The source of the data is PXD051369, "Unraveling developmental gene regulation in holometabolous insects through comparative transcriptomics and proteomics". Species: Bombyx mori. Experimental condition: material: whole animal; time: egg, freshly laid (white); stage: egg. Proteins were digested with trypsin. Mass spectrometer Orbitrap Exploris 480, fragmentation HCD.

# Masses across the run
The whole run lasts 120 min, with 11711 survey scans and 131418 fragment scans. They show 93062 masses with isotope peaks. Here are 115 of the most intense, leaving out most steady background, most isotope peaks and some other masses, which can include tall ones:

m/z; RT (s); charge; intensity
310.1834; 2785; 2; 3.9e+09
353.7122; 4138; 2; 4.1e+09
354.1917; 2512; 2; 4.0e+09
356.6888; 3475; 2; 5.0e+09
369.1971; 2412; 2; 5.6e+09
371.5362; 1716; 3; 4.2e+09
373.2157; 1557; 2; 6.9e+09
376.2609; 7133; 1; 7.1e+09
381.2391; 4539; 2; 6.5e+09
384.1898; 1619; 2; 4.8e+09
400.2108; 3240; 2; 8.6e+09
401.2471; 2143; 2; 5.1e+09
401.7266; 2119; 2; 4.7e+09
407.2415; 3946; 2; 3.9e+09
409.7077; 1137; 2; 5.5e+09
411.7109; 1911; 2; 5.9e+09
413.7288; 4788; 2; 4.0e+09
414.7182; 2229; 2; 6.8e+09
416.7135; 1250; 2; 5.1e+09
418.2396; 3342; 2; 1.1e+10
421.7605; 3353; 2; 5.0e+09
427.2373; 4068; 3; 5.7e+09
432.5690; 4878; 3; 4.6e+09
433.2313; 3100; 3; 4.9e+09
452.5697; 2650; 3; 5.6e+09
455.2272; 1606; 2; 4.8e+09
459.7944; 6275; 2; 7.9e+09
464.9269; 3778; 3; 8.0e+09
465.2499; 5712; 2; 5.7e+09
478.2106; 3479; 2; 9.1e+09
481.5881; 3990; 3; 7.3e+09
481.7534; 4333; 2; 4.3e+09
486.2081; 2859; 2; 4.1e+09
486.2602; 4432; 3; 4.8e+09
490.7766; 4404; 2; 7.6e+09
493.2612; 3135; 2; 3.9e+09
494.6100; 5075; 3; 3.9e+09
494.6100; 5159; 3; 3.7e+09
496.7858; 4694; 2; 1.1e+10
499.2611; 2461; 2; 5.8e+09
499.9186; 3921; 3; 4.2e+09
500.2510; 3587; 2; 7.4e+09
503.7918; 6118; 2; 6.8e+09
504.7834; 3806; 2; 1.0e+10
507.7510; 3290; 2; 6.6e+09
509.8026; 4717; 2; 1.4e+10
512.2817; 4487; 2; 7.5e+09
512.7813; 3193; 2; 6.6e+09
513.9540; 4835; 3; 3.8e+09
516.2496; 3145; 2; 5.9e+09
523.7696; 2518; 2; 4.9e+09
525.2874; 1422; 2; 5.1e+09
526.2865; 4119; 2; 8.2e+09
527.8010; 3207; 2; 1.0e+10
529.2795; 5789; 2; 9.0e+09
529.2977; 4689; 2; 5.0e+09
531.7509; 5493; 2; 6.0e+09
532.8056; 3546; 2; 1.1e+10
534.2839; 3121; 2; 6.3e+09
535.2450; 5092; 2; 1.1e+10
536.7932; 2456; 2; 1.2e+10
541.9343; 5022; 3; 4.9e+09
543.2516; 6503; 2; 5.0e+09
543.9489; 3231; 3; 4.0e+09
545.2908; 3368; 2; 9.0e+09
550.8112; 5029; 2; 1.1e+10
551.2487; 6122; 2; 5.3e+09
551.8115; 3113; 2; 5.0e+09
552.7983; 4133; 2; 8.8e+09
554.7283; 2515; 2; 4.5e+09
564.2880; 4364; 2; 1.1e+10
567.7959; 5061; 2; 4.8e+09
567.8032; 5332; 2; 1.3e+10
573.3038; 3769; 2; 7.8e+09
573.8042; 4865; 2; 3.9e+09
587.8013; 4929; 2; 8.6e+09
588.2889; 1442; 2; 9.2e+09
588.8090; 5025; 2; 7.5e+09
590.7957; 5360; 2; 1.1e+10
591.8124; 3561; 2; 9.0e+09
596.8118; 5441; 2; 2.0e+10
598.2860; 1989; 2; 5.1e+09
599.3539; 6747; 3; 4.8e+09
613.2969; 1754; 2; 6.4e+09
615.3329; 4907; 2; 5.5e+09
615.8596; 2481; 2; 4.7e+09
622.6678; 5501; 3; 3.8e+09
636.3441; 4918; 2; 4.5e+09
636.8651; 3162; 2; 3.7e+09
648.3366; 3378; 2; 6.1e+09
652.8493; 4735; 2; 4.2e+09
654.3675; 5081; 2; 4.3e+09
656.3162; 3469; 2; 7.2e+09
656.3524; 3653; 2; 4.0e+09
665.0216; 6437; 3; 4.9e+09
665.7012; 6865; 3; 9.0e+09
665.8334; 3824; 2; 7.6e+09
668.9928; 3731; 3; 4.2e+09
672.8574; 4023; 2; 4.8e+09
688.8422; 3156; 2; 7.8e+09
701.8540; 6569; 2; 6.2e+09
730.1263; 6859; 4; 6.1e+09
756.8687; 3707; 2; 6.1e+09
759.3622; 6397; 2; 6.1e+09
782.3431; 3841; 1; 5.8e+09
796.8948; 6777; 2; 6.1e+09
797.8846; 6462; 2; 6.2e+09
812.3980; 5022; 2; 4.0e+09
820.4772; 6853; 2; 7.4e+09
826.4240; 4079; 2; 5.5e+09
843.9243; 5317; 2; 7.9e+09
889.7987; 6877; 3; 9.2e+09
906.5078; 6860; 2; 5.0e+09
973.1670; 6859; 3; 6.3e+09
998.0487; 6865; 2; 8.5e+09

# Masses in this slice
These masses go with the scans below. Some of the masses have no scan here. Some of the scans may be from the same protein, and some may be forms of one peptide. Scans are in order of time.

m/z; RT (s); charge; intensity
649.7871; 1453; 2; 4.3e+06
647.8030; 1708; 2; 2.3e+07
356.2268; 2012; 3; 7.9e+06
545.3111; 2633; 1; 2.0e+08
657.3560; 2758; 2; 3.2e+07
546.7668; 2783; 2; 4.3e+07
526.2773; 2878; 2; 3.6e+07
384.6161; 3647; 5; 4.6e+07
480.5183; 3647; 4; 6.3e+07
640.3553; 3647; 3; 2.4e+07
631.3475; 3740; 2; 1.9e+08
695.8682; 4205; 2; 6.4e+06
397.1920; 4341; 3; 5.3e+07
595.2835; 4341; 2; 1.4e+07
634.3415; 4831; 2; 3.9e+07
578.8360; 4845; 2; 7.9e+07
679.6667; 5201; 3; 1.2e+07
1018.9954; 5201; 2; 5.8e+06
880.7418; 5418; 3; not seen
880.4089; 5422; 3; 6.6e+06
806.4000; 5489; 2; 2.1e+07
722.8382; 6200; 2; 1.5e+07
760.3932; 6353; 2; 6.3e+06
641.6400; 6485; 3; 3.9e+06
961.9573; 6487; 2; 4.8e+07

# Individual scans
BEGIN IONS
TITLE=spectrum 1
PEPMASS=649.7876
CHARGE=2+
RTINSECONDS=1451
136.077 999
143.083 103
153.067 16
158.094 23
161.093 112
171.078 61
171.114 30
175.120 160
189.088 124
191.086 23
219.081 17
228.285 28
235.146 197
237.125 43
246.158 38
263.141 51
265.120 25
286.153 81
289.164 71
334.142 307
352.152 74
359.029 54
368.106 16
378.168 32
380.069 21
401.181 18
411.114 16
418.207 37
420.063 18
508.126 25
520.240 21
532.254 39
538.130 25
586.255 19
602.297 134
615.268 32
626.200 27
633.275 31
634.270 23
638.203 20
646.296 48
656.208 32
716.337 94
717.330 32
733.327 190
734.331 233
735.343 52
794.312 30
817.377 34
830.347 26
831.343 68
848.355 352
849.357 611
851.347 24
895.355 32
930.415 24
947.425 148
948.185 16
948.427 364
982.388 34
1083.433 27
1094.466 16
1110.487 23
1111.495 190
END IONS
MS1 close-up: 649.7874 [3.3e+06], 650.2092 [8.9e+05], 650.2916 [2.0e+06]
Peak assignments: imm(Y) = 136.077 | y1-NH3+ = 158.094 | a2+ = 161.093 | b2-H2O+ = 171.078 | y1+ = 175.120 | b2+ = 189.088 | internal-YV-CO = 235.146 | internal-TY-CO = 237.125 | internal-YV = 263.141 | internal-TY = 265.120 | y2+ = 289.164 | b3-H2O+ = 334.142 | b3+ = 352.152 | internal-YVD = 378.168 | y3-NH3+ = 401.181 | y3+ = 418.207 | y4+ = 532.254 | y5+ = 646.296 | y6+ = 733.327 | y7-H2O+ = 830.347 | y7+ = 848.355 | y8+ = 947.425 | y9+ = 1110.487
Peptide candidates:
#1 STYVDSNNENR	very high, 99%

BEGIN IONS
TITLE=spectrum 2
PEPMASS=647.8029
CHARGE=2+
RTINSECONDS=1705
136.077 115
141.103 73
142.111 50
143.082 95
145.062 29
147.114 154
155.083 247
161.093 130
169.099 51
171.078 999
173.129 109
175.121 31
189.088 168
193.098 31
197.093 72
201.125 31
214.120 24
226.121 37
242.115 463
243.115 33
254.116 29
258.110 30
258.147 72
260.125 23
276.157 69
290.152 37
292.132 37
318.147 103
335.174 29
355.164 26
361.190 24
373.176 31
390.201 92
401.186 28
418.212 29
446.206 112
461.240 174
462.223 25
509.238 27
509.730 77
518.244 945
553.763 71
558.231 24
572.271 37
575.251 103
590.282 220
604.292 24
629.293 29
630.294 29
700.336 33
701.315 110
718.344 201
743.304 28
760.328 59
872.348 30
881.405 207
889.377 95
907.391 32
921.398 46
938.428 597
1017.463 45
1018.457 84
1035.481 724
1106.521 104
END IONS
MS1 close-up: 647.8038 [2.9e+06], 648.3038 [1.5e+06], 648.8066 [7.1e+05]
Peak assignments: imm(Y) = 136.077 | internal-AP-CO = 141.103 | y1+ = 147.114 | internal-PG = 155.083 | a2+ = 161.093 | internal-AP = 169.099 | b2-H2O+ = 171.078 | b2+ = 189.088 | internal-APG = 226.121 | b3-H2O+ = 242.115 | internal-QE = 258.110 | y2-H2O+ = 258.147 | b3+ = 260.125 | y2+ = 276.157 | internal-YQ = 292.132 | internal-PGY = 318.147 | y3-NH3+ = 373.176 | y3+ = 390.201 | internal-PGYQ = 446.206 | y4+ = 461.240 | y9-H2O++ = 509.238 | y9-NH3++ = 509.730 | y9++ = 518.244 | y10++ = 553.763 | y5-H2O+ = 572.271 | internal-PGYQE = 575.251 | y5+ = 590.282 | y11++ = 604.292 | y6-H2O+ = 700.336 | y6-NH3+ = 701.315 | y6+ = 718.344 | y7+ = 881.405 | y8-NH3+ = 921.398 | y8+ = 938.428 | y9-H2O+ = 1017.463 | y9-NH3+ = 1018.457 | y9+ = 1035.481 | y10+ = 1106.521
Peptide candidates:
#1 STAPGYQEANEK	very high, 99%

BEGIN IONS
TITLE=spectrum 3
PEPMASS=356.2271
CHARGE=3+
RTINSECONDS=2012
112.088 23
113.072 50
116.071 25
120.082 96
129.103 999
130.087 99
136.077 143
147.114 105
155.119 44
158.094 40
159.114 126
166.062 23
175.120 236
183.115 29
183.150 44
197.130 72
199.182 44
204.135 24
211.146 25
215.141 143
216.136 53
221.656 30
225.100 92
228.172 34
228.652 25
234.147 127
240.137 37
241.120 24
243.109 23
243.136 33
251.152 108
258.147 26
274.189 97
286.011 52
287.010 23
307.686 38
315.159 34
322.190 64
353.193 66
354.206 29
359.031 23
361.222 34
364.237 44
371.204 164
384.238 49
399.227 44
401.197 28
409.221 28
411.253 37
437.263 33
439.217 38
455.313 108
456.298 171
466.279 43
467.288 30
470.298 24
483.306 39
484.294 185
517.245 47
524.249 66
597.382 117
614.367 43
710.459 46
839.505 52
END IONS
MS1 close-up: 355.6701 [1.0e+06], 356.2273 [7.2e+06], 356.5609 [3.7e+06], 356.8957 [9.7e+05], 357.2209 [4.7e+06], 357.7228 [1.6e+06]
Peak assignments: y1-H2O+ = 129.103 | y1-NH3+ = 130.087 | y1+ = 147.114 | b2-NH3+ = 211.146 | y2-H2O+ = 216.136 | b2+ = 228.172 | y2+ = 234.147 | y3-H2O+ = 353.193 | internal-ILH = 364.237 | y3+ = 371.204 | y7-H2O++ = 411.253 | y4-H2O+ = 466.279 | b4+ = 470.298 | y4+ = 484.294 | y5+ = 597.382 | y6+ = 710.459 | y7+ = 839.505
Peptide candidates:
#1 VKEIILHSK	very high, 99%

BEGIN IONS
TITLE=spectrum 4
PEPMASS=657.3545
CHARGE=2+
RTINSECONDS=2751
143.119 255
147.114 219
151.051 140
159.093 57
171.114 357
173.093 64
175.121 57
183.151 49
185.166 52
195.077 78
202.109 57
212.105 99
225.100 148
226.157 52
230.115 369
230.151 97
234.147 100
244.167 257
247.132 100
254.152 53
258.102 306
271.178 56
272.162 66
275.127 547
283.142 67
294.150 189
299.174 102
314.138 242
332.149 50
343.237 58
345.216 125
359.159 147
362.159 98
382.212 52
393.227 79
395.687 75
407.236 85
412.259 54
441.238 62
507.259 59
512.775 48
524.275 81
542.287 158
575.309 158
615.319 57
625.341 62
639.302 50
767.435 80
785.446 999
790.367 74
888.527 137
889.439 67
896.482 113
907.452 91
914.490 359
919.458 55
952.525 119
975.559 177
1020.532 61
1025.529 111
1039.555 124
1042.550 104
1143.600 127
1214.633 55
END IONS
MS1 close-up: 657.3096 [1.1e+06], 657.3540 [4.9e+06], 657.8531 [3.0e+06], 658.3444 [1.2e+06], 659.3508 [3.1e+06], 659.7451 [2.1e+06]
Peak assignments: a2+ = 143.119 | y1+ = 147.114 | b2+ = 171.114 | internal-AT = 173.093 | internal-TQ-H2O = 212.105 | y2-H2O+ = 226.157 | internal-TQ = 230.115 | y2+ = 244.167 | b3-H2O+ = 254.152 | b3+ = 272.162 | internal-TET-H2O = 314.138 | internal-TET = 332.149 | y3+ = 345.216 | internal-TQE = 359.159 | b4-H2O+ = 382.212 | y7++ = 393.227 | internal-EPIT = 441.238 | y9-H2O++ = 512.775 | internal-PITET = 542.287 | y5+ = 575.309 | y7-H2O+ = 767.435 | y7+ = 785.446 | y8-H2O+ = 896.482 | y8+ = 914.490 | y9-NH3+ = 1025.529 | y9+ = 1042.550 | y10+ = 1143.600 | y11+ = 1214.633
Peptide candidates:
#1 VATQEPITETPK	very high, 99%
Probable co-eluting peptide: HHSPVYSVIM(ox)K, charge 2, m/z 657.34; its peaks: b2+ = 275.127 | y2+ = 294.150 | b3+ = 362.159 | y3+ = 407.236 | b8+ = 907.452 | y8+ = 952.525 | b9+ = 1020.532 | y9+ = 1039.555

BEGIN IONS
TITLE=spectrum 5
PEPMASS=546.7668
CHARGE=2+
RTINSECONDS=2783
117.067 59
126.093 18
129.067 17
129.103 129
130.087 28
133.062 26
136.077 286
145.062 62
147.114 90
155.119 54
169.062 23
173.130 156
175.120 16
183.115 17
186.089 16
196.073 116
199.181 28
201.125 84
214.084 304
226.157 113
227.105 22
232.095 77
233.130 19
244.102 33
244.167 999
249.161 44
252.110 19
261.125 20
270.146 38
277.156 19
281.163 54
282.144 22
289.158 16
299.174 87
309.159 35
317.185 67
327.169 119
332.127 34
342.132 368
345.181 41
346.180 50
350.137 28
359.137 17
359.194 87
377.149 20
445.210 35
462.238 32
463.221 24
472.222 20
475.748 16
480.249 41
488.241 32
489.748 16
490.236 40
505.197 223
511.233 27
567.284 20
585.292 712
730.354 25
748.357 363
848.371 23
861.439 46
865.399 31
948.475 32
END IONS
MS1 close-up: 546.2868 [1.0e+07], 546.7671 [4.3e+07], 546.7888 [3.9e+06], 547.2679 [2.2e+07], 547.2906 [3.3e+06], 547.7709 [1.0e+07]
Peak assignments: a2+ = 117.067 | y1-H2O+ = 129.103 | y1-NH3+ = 130.087 | imm(Y) = 136.077 | b2+ = 145.062 | y1+ = 147.114 | internal-SL-CO = 173.130 | internal-SL-H2O = 183.115 | internal-SL = 201.125 | b3-H2O+ = 214.084 | y2-H2O+ = 226.157 | internal-PE = 227.105 | b3+ = 232.095 | internal-YP-CO = 233.130 | y2+ = 244.167 | internal-LY-CO = 249.161 | internal-YP = 261.125 | internal-LY = 277.156 | a4+ = 317.185 | b4-H2O+ = 327.169 | internal-PED = 342.132 | b4+ = 345.181 | y3+ = 359.194 | y4+ = 488.241 | b5-H2O+ = 490.236 | internal-YPED = 505.197 | y5-H2O+ = 567.284 | y5+ = 585.292 | y6+ = 748.357 | y7+ = 861.439 | y8+ = 948.475
Peptide candidates:
#1 GSSLYPEDPK	very high, 99%

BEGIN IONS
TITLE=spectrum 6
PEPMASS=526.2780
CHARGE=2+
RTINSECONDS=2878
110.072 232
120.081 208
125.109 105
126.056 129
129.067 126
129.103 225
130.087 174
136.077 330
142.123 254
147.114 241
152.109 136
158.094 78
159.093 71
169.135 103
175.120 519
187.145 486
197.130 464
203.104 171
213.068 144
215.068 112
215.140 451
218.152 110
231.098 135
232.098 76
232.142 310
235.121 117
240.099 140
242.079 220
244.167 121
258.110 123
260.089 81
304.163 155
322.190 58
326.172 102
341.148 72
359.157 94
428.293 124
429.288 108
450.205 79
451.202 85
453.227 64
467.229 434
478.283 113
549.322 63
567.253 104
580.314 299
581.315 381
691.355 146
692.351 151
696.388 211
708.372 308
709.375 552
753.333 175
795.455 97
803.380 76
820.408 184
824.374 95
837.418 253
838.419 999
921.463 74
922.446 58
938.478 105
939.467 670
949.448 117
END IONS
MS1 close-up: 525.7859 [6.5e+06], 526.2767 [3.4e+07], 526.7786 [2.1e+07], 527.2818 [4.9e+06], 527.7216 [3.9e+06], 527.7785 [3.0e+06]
Peak assignments: imm(Y) = 136.077 | y1-NH3+ = 158.094 | y1+ = 175.120 | a2+ = 187.145 | b2-H2O+ = 197.130 | b2+ = 215.140 | y2+ = 304.163 | b3-H2O+ = 326.172 | internal-TEQ-H2O = 341.148 | internal-TEQ = 359.157 | y3-NH3+ = 450.205 | y3+ = 467.229 | y4+ = 580.314 | y5-NH3+ = 691.355 | y5+ = 708.372 | y6+ = 837.418
Peptide candidates:
#1 LTEQIYER	very high, 99%

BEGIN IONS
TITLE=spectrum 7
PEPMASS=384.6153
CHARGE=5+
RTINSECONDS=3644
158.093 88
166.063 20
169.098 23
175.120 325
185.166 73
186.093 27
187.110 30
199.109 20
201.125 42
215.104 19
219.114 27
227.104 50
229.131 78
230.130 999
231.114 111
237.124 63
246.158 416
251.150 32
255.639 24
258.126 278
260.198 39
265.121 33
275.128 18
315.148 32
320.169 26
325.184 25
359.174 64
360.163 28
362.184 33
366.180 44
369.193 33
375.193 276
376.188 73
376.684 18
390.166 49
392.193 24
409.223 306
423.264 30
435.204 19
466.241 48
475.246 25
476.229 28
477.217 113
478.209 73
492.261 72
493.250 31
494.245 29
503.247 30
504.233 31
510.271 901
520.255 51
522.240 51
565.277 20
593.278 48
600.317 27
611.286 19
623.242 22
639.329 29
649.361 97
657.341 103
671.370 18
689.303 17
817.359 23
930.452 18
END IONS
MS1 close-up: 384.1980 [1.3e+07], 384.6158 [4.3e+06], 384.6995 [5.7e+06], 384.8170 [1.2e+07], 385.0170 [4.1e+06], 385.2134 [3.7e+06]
Peak assignments: a2+ = 185.166 | y2+ = 260.198 | y5++ = 325.184 | y3+ = 423.264 | y5+ = 649.361 | y11++ = 671.370
Peptide candidates:
#1 LVDLHHGEQLKPEYLK	high, 90%

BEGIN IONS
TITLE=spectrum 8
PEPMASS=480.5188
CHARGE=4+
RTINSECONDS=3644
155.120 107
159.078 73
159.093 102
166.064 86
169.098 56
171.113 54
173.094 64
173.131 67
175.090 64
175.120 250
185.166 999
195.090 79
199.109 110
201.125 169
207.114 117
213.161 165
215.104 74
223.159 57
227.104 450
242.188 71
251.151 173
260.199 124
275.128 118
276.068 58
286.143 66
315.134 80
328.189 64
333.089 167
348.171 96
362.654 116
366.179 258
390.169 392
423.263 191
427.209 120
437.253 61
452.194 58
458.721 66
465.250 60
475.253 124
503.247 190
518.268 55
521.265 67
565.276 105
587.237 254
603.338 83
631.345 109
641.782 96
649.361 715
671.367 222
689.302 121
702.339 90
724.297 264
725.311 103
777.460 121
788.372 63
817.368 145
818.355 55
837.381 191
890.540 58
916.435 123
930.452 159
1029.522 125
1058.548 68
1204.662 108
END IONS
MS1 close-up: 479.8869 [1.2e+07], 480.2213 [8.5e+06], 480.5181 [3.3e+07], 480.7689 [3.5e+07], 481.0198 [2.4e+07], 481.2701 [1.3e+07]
Same neutral mass as scan 7, in a different charge state and at about the same time. Recurring here: that scan's y2+, y3+, y5+ and y11++.
Peak assignments: a2+ = 185.166 | b2+ = 213.161 | y2-H2O+ = 242.188 | y2+ = 260.199 | internal-GEQ = 315.134 | b3+ = 328.189 | internal-DLH = 366.179 | internal-PEY = 390.169 | y3+ = 423.263 | internal-HGEQ = 452.194 | internal-VDLH = 465.250 | internal-KPEY = 518.268 | y5-H2O+ = 631.345 | y5+ = 649.361 | y11++ = 671.367 | y6+ = 777.460 | y7+ = 890.540 | b9+ = 1029.522 | y10+ = 1204.662
Peptide candidates:
#1 LVDLHHGEQLKPEYLK	very high, 99%

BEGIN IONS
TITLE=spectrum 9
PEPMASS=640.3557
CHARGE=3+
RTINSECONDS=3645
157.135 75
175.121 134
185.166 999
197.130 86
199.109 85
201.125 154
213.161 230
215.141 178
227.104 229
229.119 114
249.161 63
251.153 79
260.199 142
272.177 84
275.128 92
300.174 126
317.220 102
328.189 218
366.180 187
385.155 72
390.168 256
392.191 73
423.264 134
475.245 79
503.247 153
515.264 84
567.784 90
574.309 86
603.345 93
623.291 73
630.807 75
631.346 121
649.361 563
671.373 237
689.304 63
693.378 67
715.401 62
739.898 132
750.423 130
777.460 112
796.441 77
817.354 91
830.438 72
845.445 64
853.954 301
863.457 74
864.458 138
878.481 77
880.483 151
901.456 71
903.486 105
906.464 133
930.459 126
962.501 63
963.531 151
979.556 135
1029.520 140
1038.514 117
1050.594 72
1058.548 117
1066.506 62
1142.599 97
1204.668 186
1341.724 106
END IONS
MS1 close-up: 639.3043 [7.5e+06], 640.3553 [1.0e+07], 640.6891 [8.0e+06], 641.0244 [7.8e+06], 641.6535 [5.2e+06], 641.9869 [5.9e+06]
Same neutral mass as scan 8, at another charge and at about the same time. The peaks in common include scan 8's b3+, b9+, y2+, y3+, y5+, y6+, y10+ and y11++.
Peak assignments: a2+ = 185.166 | internal-PE-CO = 199.109 | internal-DL-CO = 201.125 | b2+ = 213.161 | internal-PE = 227.104 | internal-DL = 229.119 | internal-LH = 251.153 | y2+ = 260.199 | internal-HH = 275.128 | b3+ = 328.189 | internal-DLH = 366.180 | internal-PEY = 390.168 | y3+ = 423.264 | b9++ = 515.264 | y5-H2O+ = 631.346 | y5+ = 649.361 | y11++ = 671.373 | b6+ = 715.401 | y12++ = 739.898 | y6+ = 777.460 | y13++ = 796.441 | b14++ = 830.438 | y14-NH3++ = 845.445 | y14++ = 853.954 | b8+ = 901.456 | y15++ = 903.486 | b9+ = 1029.520 | b10+ = 1142.599 | y10+ = 1204.668 | y11+ = 1341.724
Peptide candidates:
#1 LVDLHHGEQLKPEYLK	very high, 99%

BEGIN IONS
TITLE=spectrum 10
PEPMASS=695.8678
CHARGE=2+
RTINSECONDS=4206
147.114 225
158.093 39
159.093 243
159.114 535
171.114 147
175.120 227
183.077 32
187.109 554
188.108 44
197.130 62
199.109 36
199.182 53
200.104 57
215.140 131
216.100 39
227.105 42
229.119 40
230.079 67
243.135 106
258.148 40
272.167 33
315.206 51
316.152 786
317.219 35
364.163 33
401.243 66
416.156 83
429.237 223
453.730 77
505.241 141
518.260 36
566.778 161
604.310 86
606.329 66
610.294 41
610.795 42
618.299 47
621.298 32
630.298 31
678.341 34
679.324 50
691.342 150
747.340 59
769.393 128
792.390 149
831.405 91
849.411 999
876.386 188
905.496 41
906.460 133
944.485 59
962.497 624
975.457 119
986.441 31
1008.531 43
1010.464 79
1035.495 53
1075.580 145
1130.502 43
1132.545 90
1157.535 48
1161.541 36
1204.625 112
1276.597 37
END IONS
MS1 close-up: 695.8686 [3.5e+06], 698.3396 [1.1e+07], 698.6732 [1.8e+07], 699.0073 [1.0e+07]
Peak assignments: y1-NH3+ = 158.093 | a2+ = 159.114 | internal-IG = 171.114 | y1+ = 175.120 | b2+ = 187.109 | internal-EI-CO = 215.140 | internal-GTG = 216.100 | internal-VE = 229.119 | internal-EI = 243.135 | internal-VGT = 258.148 | b3+ = 316.152 | a4+ = 401.243 | b4+ = 429.237 | y5+ = 505.241 | y6+ = 604.310 | y7+ = 691.342 | y8+ = 792.390 | y9-H2O+ = 831.405 | y9+ = 849.411 | y10-H2O+ = 944.485 | y10+ = 962.497 | y11+ = 1075.580 | y12+ = 1204.625
Peptide candidates:
#1 SVEIIGTSVGTGDR	very high, 99%

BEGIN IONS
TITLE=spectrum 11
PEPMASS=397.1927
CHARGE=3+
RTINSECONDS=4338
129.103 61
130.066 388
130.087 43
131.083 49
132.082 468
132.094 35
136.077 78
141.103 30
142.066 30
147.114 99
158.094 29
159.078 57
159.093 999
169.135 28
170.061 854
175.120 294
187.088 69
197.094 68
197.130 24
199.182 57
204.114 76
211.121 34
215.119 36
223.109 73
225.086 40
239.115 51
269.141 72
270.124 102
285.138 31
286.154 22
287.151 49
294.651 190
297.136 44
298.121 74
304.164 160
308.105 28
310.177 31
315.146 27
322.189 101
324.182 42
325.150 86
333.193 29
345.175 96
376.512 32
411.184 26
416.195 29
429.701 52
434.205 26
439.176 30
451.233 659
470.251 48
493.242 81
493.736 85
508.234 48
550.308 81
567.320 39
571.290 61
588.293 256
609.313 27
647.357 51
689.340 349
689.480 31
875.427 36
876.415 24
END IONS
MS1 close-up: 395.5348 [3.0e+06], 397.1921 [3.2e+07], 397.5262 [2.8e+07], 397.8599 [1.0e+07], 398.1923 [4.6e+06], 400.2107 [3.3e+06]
Peak assignments: y1-NH3+ = 158.094 | imm(W) = 159.093 | y1+ = 175.120 | internal-TH-CO = 211.121 | internal-TH = 239.115 | internal-HF = 285.138 | y2-H2O+ = 286.154 | a2+ = 287.151 | y4++ = 294.651 | b2-H2O+ = 297.136 | b2-NH3+ = 298.121 | y2+ = 304.164 | b2+ = 315.146 | y5++ = 345.175 | internal-QWT = 416.195 | y6-NH3++ = 429.701 | y3-NH3+ = 434.205 | y3+ = 451.233 | y7-H2O++ = 493.242 | y7-NH3++ = 493.736 | y4+ = 588.293 | y5+ = 689.340 | y6+ = 875.427
Peptide candidates:
#1 WQWTHFER	very high, 99%

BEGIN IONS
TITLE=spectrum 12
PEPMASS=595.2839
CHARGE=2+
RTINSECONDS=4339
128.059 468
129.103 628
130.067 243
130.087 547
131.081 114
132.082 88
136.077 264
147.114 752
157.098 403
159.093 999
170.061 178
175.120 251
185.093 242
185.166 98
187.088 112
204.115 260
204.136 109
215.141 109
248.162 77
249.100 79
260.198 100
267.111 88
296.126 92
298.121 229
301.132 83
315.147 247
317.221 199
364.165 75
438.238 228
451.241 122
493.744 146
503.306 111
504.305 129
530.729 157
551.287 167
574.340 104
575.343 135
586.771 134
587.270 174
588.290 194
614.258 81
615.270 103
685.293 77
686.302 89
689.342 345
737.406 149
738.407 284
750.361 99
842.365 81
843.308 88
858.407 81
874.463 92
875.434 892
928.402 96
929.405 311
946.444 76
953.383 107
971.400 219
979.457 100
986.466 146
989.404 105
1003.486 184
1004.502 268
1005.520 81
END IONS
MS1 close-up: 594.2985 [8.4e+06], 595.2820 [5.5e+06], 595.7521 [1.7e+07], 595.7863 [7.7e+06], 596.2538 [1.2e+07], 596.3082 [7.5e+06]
The same neutral mass as scan 11, in a different charge state and at about the same time. Recurring here: scan 11's b2+, y1+, y4+ and y5+.
Peak assignments: imm(W) = 159.093 | y1+ = 175.120 | b2-NH3+ = 298.121 | b2+ = 315.147 | parent-NH3++ = 586.771 | parent-NH3++ iso1 = 587.270 | y4+ = 588.290 | y5+ = 689.342 | y7+ = 1003.486
Peptide candidates:
#1 WQWTHFER	very high, 99%

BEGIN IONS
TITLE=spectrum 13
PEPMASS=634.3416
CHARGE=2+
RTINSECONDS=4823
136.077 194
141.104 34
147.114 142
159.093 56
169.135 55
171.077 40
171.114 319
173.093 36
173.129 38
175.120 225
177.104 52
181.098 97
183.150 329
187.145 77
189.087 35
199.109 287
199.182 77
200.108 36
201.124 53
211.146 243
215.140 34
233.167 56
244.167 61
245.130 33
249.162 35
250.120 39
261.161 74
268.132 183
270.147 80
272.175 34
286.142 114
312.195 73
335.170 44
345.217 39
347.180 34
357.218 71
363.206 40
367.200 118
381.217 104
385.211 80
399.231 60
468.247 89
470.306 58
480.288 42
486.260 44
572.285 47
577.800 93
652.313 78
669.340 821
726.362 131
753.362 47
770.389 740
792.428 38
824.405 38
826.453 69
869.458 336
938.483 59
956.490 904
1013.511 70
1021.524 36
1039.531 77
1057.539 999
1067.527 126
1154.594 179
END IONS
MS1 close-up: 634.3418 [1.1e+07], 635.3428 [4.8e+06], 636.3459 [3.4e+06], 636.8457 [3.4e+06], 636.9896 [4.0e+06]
Peak assignments: imm(Y) = 136.077 | internal-TS-H2O = 171.077 | internal-PT-CO = 171.114 | internal-VT-CO = 173.129 | y1+ = 175.120 | internal-PT-H2O = 181.098 | a2+ = 183.150 | internal-TS = 189.087 | internal-PT = 199.109 | internal-VT = 201.124 | b2+ = 211.146 | internal-PTS-H2O = 268.132 | internal-PTS = 286.142 | b3+ = 312.195 | y5++ = 335.170 | b4-H2O+ = 381.217 | internal-PTSV = 385.211 | b4+ = 399.231 | b5-H2O+ = 480.288 | internal-PTSVT = 486.260 | y4+ = 572.285 | y10++ = 577.800 | y5-NH3+ = 652.313 | y5+ = 669.340 | y6-NH3+ = 753.362 | y6+ = 770.389 | y7+ = 869.458 | y8-H2O+ = 938.483 | y8+ = 956.490 | y9-H2O+ = 1039.531 | y9+ = 1057.539 | y10+ = 1154.594
Peptide candidates:
#1 LPTSVTPSFYR	very high, 99%

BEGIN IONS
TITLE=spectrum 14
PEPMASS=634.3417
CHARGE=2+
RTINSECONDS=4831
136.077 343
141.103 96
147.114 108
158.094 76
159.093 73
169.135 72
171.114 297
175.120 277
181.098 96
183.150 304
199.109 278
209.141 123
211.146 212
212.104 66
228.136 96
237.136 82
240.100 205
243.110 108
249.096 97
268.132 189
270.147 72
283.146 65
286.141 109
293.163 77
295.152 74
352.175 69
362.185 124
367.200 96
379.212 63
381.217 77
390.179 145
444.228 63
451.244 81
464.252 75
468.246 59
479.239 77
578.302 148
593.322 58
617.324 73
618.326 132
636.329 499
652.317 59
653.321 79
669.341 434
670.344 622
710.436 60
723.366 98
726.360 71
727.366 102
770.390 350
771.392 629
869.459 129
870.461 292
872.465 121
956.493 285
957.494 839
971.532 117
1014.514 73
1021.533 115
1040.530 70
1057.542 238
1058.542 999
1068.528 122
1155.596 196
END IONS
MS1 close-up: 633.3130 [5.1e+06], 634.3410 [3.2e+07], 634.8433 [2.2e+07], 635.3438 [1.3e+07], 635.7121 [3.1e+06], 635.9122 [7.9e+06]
The same precursor as scan 13 and at about the same time. Recurring here: scan 13's b2+, y1+, y5+, y6+, y7+, y8+ and y9+.
Peak assignments: imm(Y) = 136.077 | y1-NH3+ = 158.094 | y1+ = 175.120 | a2+ = 183.150 | b2+ = 211.146 | internal-PTS-H2O = 268.132 | internal-PTS = 286.141 | b4-H2O+ = 381.217 | y5-NH3+ = 652.317 | y5+ = 669.341 | y6+ = 770.390 | y7+ = 869.459 | y8+ = 956.493 | y9+ = 1057.542
Peptide candidates:
#1 LPTSVTPSFYR	very high, 99%

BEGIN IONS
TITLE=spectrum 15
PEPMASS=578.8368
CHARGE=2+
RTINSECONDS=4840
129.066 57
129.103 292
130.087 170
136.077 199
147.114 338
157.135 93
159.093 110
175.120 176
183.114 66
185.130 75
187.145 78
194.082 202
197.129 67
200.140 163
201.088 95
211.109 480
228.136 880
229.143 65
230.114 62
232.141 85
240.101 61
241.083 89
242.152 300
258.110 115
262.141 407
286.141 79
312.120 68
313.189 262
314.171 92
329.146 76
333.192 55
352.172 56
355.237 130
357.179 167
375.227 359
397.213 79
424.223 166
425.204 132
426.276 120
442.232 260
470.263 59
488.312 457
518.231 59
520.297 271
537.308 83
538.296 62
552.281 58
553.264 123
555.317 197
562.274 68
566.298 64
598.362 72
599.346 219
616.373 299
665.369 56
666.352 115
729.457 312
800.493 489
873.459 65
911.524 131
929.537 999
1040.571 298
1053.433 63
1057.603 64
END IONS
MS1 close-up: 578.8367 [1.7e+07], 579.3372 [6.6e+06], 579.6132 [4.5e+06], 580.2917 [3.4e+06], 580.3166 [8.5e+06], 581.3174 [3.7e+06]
Peak assignments: y1-H2O+ = 129.103 | y1-NH3+ = 130.087 | y1+ = 147.114 | internal-AL-CO = 157.135 | internal-AL = 185.130 | a2+ = 200.140 | internal-EA = 201.088 | b2-NH3+ = 211.109 | b2+ = 228.136 | internal-QE-CO = 230.114 | internal-QE-H2O = 240.101 | internal-LQ = 242.152 | internal-QE = 258.110 | y2+ = 262.141 | internal-ALQ = 313.189 | internal-EAL = 314.171 | internal-QEA = 329.146 | internal-LQL = 355.237 | b3+ = 357.179 | y3+ = 375.227 | internal-ALQL = 426.276 | internal-QEAL = 442.232 | internal-QLLD = 470.263 | y4+ = 488.312 | y9-H2O++ = 520.297 | y5-H2O+ = 598.362 | y5-NH3+ = 599.346 | y5+ = 616.373 | y6+ = 729.457 | y7+ = 800.493 | y8-H2O+ = 911.524 | y8+ = 929.537 | y9-NH3+ = 1040.571 | y9+ = 1057.603
Peptide candidates:
#1 VQEALQLLDK	very high, 99%

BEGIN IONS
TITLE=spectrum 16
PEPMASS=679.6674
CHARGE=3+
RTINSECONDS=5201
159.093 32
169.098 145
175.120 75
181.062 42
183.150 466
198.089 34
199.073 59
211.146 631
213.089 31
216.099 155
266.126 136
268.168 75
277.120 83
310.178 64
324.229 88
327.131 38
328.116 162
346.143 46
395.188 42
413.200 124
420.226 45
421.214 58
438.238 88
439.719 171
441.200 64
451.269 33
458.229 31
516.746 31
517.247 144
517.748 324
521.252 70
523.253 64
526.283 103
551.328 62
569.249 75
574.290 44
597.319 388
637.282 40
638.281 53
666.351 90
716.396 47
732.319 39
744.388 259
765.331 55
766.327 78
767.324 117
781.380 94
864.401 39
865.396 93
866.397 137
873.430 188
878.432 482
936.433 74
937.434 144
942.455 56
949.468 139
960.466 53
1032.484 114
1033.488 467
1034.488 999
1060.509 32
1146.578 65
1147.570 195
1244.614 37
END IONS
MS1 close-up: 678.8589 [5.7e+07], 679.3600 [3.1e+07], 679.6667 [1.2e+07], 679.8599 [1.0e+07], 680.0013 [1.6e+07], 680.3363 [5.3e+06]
Peak assignments: b2+ = 266.126 | y2+ = 310.178 | internal-PDD = 328.116 | b3-H2O+ = 395.188 | b3+ = 413.200 | y3-H2O+ = 420.226 | y3-NH3+ = 421.214 | y3+ = 438.238 | y7++ = 439.719 | internal-PDDI = 441.200 | b4+ = 526.283 | y4+ = 551.328 | b5+ = 597.319 | y5+ = 666.351 | a6+ = 716.396 | b6+ = 744.388 | y6+ = 781.380 | b15++ = 864.401 | b7+ = 873.430 | y7+ = 878.432 | b16-NH3++ = 937.434 | b8-H2O+ = 942.455 | y8+ = 949.468 | b8+ = 960.466 | y9-NH3+ = 1060.509
Peptide candidates:
#1 HQFLAFESQAPDDIQYK	very high, 99%
Probable co-eluting peptide: LPLPAVEDTMNR, charge 2, m/z 678.36; its peaks: y1+ = 175.120 | b2+ = 211.146 | b3+ = 324.229 | y4+ = 521.252 | y6+ = 765.331 | y9+ = 1032.484

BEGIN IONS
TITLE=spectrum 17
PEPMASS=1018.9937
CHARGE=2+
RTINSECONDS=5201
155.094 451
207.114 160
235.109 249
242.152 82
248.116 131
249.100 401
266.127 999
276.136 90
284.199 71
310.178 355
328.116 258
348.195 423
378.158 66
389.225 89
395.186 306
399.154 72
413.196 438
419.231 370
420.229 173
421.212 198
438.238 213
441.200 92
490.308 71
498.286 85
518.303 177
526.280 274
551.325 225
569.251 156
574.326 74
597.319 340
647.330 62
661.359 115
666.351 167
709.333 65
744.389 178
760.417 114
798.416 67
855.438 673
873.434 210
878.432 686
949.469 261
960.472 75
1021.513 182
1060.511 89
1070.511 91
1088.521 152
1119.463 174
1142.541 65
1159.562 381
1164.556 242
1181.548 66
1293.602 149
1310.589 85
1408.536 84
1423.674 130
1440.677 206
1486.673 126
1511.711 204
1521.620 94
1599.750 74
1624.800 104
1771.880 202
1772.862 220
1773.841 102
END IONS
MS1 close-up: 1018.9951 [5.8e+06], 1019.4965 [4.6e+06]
The same neutral mass as scan 16, at another charge and at about the same time. The peaks in common include that scan's b7+, b8+, y2+, y3+, y4+, y5+, y7+ and y8+.
Peak assignments: internal-IQ = 242.152 | b2-H2O+ = 248.116 | b2-NH3+ = 249.100 | b2+ = 266.127 | internal-QF = 276.136 | y2+ = 310.178 | internal-PDD = 328.116 | b3-H2O+ = 395.186 | internal-APDD = 399.154 | b3+ = 413.196 | y3-H2O+ = 420.229 | y3-NH3+ = 421.212 | y3+ = 438.238 | internal-PDDI = 441.200 | a4+ = 498.286 | b4+ = 526.280 | y4+ = 551.325 | b5+ = 597.319 | y5+ = 666.351 | b6+ = 744.389 | b7+ = 873.434 | y7+ = 878.432 | y8+ = 949.469 | b8+ = 960.472 | y9-NH3+ = 1060.511 | b9-H2O+ = 1070.511 | b9+ = 1088.521 | b10-NH3+ = 1142.541 | b10+ = 1159.562 | y10+ = 1164.556 | y11+ = 1293.602 | y12+ = 1440.677 | b13+ = 1486.673 | y13+ = 1511.711 | b14+ = 1599.750 | y14+ = 1624.800 | y15+ = 1771.880
Peptide candidates:
#1 HQFLAFESQAPDDIQYK	very high, 99%

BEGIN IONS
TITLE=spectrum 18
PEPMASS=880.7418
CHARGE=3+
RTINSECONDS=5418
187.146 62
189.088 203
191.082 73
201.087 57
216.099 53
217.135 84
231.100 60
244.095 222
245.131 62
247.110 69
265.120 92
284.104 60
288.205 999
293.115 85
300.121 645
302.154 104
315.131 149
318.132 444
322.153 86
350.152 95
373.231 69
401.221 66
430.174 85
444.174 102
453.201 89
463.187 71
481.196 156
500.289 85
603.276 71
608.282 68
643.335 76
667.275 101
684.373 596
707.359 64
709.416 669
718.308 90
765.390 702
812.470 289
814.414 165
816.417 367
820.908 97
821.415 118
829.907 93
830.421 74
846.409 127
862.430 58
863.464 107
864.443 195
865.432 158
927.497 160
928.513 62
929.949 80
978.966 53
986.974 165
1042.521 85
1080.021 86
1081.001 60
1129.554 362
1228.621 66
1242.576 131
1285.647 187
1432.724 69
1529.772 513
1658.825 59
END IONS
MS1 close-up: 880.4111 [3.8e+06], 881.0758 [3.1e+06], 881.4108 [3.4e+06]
Peak assignments: b2+ = 189.088 | internal-EA = 201.087 | internal-NE-CO = 216.099 | internal-PF-CO = 217.135 | internal-TE = 231.100 | internal-NE = 244.095 | internal-PF = 245.131 | internal-EY-CO = 265.120 | y2+ = 288.205 | internal-EY = 293.115 | b3-H2O+ = 300.121 | internal-PFG = 302.154 | internal-NEA = 315.131 | b3+ = 318.132 | internal-YW = 350.152 | internal-PFGV = 401.221 | internal-WNE = 430.174 | internal-NEAE = 444.174 | a4+ = 453.201 | b4-H2O+ = 463.187 | b4+ = 481.196 | y4+ = 500.289 | y12++ = 643.335 | b5+ = 667.275 | y6+ = 684.373 | y14++ = 765.390 | y7+ = 812.470 | y15-H2O++ = 820.908 | y15-H2O++ iso1 = 821.415 | y15++ = 829.907 | y16++ = 865.432 | y8+ = 927.497 | y17++ = 929.949 | y18++ = 986.974 | y9+ = 1042.521 | y19++ = 1080.021 | y10+ = 1129.554 | y11+ = 1228.621 | y12+ = 1285.647 | y13+ = 1432.724 | y14+ = 1529.772 | y15+ = 1658.825
Peptide candidates:
#1 STEYWNEAEPFGVSDDKPSPDLR picked at isotope +1	very high, 99%

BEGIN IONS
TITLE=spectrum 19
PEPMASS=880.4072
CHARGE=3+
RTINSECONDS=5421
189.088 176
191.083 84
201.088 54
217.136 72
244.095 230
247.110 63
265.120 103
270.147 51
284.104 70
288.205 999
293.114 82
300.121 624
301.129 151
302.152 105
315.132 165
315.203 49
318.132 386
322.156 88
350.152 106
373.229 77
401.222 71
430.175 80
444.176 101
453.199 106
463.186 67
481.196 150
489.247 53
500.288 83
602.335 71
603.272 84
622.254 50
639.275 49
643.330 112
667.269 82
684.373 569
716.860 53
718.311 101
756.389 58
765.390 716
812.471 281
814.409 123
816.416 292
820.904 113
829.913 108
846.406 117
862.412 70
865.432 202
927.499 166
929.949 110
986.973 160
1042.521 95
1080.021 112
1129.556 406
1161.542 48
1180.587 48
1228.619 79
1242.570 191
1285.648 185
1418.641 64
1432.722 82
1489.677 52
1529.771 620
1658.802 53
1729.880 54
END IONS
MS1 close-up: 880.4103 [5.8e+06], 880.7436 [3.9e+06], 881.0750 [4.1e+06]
Peak assignments: b2+ = 189.088 | internal-EA = 201.088 | internal-NE = 244.095 | internal-EY-CO = 265.120 | y2+ = 288.205 | internal-EY = 293.114 | b3-H2O+ = 300.121 | internal-PFG = 302.152 | internal-NEA = 315.132 | b3+ = 318.132 | internal-YW-CO = 322.156 | internal-YW = 350.152 | internal-PFGV = 401.222 | internal-WNE = 430.175 | internal-NEAE = 444.176 | a4+ = 453.199 | b4-H2O+ = 463.186 | b4+ = 481.196 | y4+ = 500.288 | y12++ = 643.330 | b5+ = 667.269 | y6+ = 684.373 | y13++ = 716.860 | y14-H2O++ = 756.389 | y14++ = 765.390 | y7+ = 812.471 | y15-H2O++ = 820.904 | y15++ = 829.913 | y16++ = 865.432 | y8+ = 927.499 | y17++ = 929.949 | y18++ = 986.973 | y9+ = 1042.521 | y19++ = 1080.021 | y10+ = 1129.556 | y20++ = 1161.542 | y11+ = 1228.619 | y12+ = 1285.648 | y13+ = 1432.722 | y14+ = 1529.771 | y15+ = 1658.802 | y16+ = 1729.880
Peptide candidates:
#1 STEYWNEAEPFGVSDDKPSPDLR	very high, 99%

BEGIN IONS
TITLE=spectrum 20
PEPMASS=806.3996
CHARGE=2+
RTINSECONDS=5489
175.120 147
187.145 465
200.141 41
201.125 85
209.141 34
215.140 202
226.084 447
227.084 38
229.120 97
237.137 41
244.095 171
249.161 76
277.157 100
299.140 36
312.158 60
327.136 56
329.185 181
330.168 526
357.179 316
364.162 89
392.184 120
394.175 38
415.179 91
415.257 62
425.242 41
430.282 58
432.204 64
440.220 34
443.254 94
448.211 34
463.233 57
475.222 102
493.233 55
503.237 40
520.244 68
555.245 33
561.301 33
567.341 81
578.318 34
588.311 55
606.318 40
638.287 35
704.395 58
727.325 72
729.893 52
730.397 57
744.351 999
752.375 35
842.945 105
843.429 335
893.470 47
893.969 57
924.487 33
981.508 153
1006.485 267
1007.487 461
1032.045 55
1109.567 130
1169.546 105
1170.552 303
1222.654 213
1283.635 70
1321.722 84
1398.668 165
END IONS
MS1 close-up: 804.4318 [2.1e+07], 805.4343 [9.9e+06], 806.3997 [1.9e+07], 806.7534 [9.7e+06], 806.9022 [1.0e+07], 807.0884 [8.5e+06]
Peak assignments: y1+ = 175.120 | a2+ = 187.145 | internal-ID-CO = 201.125 | b2+ = 215.140 | internal-ID = 229.120 | internal-LY-CO = 249.161 | internal-LY = 277.157 | internal-YY-CO = 299.140 | b3-H2O+ = 312.158 | internal-YY = 327.136 | b3+ = 330.168 | y7-NH3++ = 364.162 | internal-DLY = 392.184 | y3-NH3+ = 415.179 | a4+ = 415.257 | b4-H2O+ = 425.242 | y3+ = 432.204 | internal-LYY = 440.220 | b4+ = 443.254 | y4+ = 503.237 | internal-DLYY = 555.245 | b5-H2O+ = 588.311 | b5+ = 606.318 | y7-NH3+ = 727.325 | y7+ = 744.351 | y9+ = 1006.485 | b10+ = 1109.567 | y10+ = 1169.546
Peptide candidates:
#1 TIDLYYVPGSAPC(cam)R	very high, 99%

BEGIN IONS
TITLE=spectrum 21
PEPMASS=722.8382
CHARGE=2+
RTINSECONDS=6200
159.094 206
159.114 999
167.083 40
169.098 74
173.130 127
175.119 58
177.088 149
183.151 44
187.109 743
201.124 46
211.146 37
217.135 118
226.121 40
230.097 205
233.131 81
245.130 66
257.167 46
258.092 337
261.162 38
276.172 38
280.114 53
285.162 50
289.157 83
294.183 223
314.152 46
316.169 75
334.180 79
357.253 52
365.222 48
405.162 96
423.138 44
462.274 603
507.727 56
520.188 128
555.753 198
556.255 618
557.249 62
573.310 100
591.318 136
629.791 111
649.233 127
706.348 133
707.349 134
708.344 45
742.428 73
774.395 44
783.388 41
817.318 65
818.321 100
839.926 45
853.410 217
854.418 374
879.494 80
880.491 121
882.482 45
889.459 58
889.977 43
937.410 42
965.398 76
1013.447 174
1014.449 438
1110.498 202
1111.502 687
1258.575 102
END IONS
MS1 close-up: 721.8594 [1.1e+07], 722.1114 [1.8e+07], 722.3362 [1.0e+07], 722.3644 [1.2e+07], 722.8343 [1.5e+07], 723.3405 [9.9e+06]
Peak assignments: a2+ = 159.114 | b2-H2O+ = 169.098 | b2+ = 187.109 | internal-FP-CO = 217.135 | internal-PC(cam)-CO = 230.097 | internal-FP = 245.130 | internal-PC(cam) = 258.092 | y2-H2O+ = 276.172 | y2+ = 294.183 | b3-H2O+ = 316.169 | b3+ = 334.180 | y3+ = 365.222 | internal-FPC(cam) = 405.162 | internal-C(cam)FD = 423.138 | y4+ = 462.274 | internal-PC(cam)FD = 520.188 | y9++ = 555.753 | y9++ iso1 = 556.255 | y5-H2O+ = 573.310 | y5+ = 591.318 | internal-PC(cam)FDE = 649.233 | y6+ = 706.348 | y6+ iso1 = 707.349 | y7+ = 853.410 | y7+ iso1 = 854.418 | y8+ = 1013.447 | y8+ iso1 = 1014.449 | y9+ = 1110.498 | y9+ iso1 = 1111.502
Peptide candidates:
#1 SVFPC(cam)FDEPAFK picked at isotope +1	very high, 99%

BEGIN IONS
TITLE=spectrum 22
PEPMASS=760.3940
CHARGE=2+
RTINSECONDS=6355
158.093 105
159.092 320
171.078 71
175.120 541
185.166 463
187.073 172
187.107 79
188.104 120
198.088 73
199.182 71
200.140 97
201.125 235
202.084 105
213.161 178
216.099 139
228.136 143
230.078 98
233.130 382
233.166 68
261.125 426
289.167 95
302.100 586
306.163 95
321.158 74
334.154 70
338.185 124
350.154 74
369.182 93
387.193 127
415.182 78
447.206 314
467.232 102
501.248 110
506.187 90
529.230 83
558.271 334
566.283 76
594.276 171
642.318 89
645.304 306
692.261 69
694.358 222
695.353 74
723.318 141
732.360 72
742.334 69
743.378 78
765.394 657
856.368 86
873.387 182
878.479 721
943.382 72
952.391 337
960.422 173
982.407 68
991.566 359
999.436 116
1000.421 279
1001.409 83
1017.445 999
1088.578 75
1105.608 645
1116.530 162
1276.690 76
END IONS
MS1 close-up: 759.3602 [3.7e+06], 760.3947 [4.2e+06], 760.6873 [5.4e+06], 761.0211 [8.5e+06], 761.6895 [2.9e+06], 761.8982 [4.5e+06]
Peak assignments: y1-NH3+ = 158.093 | y1+ = 175.120 | b2+ = 187.073 | b3+ = 302.100 | a4+ = 387.193 | b4+ = 415.182 | y3+ = 467.232 | b5+ = 529.230 | b6+ = 642.318 | y5+ = 694.358 | y6+ = 765.394 | y7+ = 878.479 | y8+ = 991.566 | y9-NH3+ = 1088.578 | y9+ = 1105.608
Peptide candidates:
#1 ADDINLLANIYER	high, 95%
Probable co-eluting peptide: VLPYWFENDVGSNNSGYYR, charge 3, m/z 760.69; its peaks: b2+ = 213.161 | y2+ = 338.185 | y3+ = 501.248 | y4+ = 558.271 | y5+ = 645.304 | y7+ = 873.387 | y8+ = 960.422 | y9+ = 1017.445

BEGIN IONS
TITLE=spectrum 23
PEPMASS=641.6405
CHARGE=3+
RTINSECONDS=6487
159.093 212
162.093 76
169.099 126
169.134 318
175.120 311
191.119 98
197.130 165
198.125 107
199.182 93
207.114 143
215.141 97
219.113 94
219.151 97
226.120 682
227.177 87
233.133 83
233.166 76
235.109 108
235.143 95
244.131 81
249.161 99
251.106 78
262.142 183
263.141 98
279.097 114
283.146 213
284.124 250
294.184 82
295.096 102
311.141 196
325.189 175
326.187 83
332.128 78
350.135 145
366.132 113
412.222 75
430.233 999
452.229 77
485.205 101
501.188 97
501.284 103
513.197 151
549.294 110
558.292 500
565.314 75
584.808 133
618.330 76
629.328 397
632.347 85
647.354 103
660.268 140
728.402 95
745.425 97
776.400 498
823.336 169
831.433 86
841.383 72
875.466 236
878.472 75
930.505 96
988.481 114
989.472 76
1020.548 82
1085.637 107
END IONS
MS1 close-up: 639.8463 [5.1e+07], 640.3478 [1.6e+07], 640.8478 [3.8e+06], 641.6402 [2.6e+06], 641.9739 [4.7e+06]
Peak assignments: a2+ = 207.114 | internal-GAP = 226.120 | b2+ = 235.109 | y2-H2O+ = 244.131 | y2+ = 262.142 | internal-PAD = 284.124 | internal-PQV = 325.189 | b3-H2O+ = 332.128 | b3+ = 350.135 | internal-SDY = 366.132 | y4-H2O+ = 412.222 | y4+ = 430.233 | a4+ = 485.205 | b4+ = 513.197 | y6+ = 558.292 | y7+ = 629.328 | b5+ = 660.268 | y8+ = 776.400 | b6+ = 823.336 | y9+ = 875.466
Peptide candidates:
#1 FSDYFYPQVFAGAPADK	very high, 99%

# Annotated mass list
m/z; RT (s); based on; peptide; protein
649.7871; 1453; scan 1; STYVDSNNENR; Uncharacterized protein (A0A8R2C9S3)
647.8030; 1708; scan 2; STAPGYQEANEK; GST delta
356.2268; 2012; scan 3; VKEIILHSK; Uncharacterized protein (A0A8R2C9S3)
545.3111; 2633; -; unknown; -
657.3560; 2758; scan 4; VATQEPITETPK; Uncharacterized protein (A0A8R2C9S3)
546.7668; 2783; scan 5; GSSLYPEDPK; GST delta
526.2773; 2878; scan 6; LTEQIYER; Uncharacterized protein (A0A8R2C9S3)
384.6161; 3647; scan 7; LVDLHHGEQLKPEYLK; GST delta
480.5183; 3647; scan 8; LVDLHHGEQLKPEYLK; GST delta
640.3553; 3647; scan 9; LVDLHHGEQLKPEYLK; GST delta
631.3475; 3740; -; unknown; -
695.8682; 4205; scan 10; SVEIIGTSVGTGDR; Uncharacterized protein (A0A8R2C9S3)
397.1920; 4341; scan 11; WQWTHFER; Uncharacterized protein (A0A8R2C9S3)
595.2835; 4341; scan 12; WQWTHFER; Uncharacterized protein (A0A8R2C9S3)
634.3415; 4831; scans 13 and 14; LPTSVTPSFYR; Uncharacterized protein (A0A8R2C9S3)
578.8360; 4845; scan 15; VQEALQLLDK; GST delta
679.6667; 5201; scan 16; HQFLAFESQAPDDIQYK; Uncharacterized protein (A0A8R2C9S3)
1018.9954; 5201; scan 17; HQFLAFESQAPDDIQYK; Uncharacterized protein (A0A8R2C9S3)
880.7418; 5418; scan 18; STEYWNEAEPFGVSDDKPSPDLR picked at isotope +1; Uncharacterized protein (A0A8R2C9S3)
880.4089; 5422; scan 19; STEYWNEAEPFGVSDDKPSPDLR; Uncharacterized protein (A0A8R2C9S3)
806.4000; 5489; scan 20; TIDLYYVPGSAPC(cam)R; GST delta
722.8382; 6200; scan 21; SVFPC(cam)FDEPAFK picked at isotope +1; Uncharacterized protein (A0A8R2C9S3)
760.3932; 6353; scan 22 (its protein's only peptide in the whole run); ADDINLLANIYER; BRCA1-associated ATM activator 1 (A0A8R2R5Q8) (rests on one peptide)
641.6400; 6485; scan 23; FSDYFYPQVFAGAPADK; GST delta
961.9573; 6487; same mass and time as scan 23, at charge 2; FSDYFYPQVFAGAPADK; GST delta

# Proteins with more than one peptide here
- Scans 1, 3, 4, 6, 10, 11, 12, 13, 14, 16, 17, 18, 19 and 21: 10 peptides of Uncharacterized protein (A0A8R2C9S3). These scans cover residues 8-24, 66-99, 125-133, 142-149, 237-250, 285-295, 309-320 and 341-360 of its 1095 residues.
- Scans 2, 5, 7, 8, 9, 15, 20 and 23: 6 peptides of Glutathione S-transferase delta (GST delta, Q60GK5). These scans cover residues 2-15, 32-47, 81-90, 110-126, 132-141 and 190-201 of its 216 residues.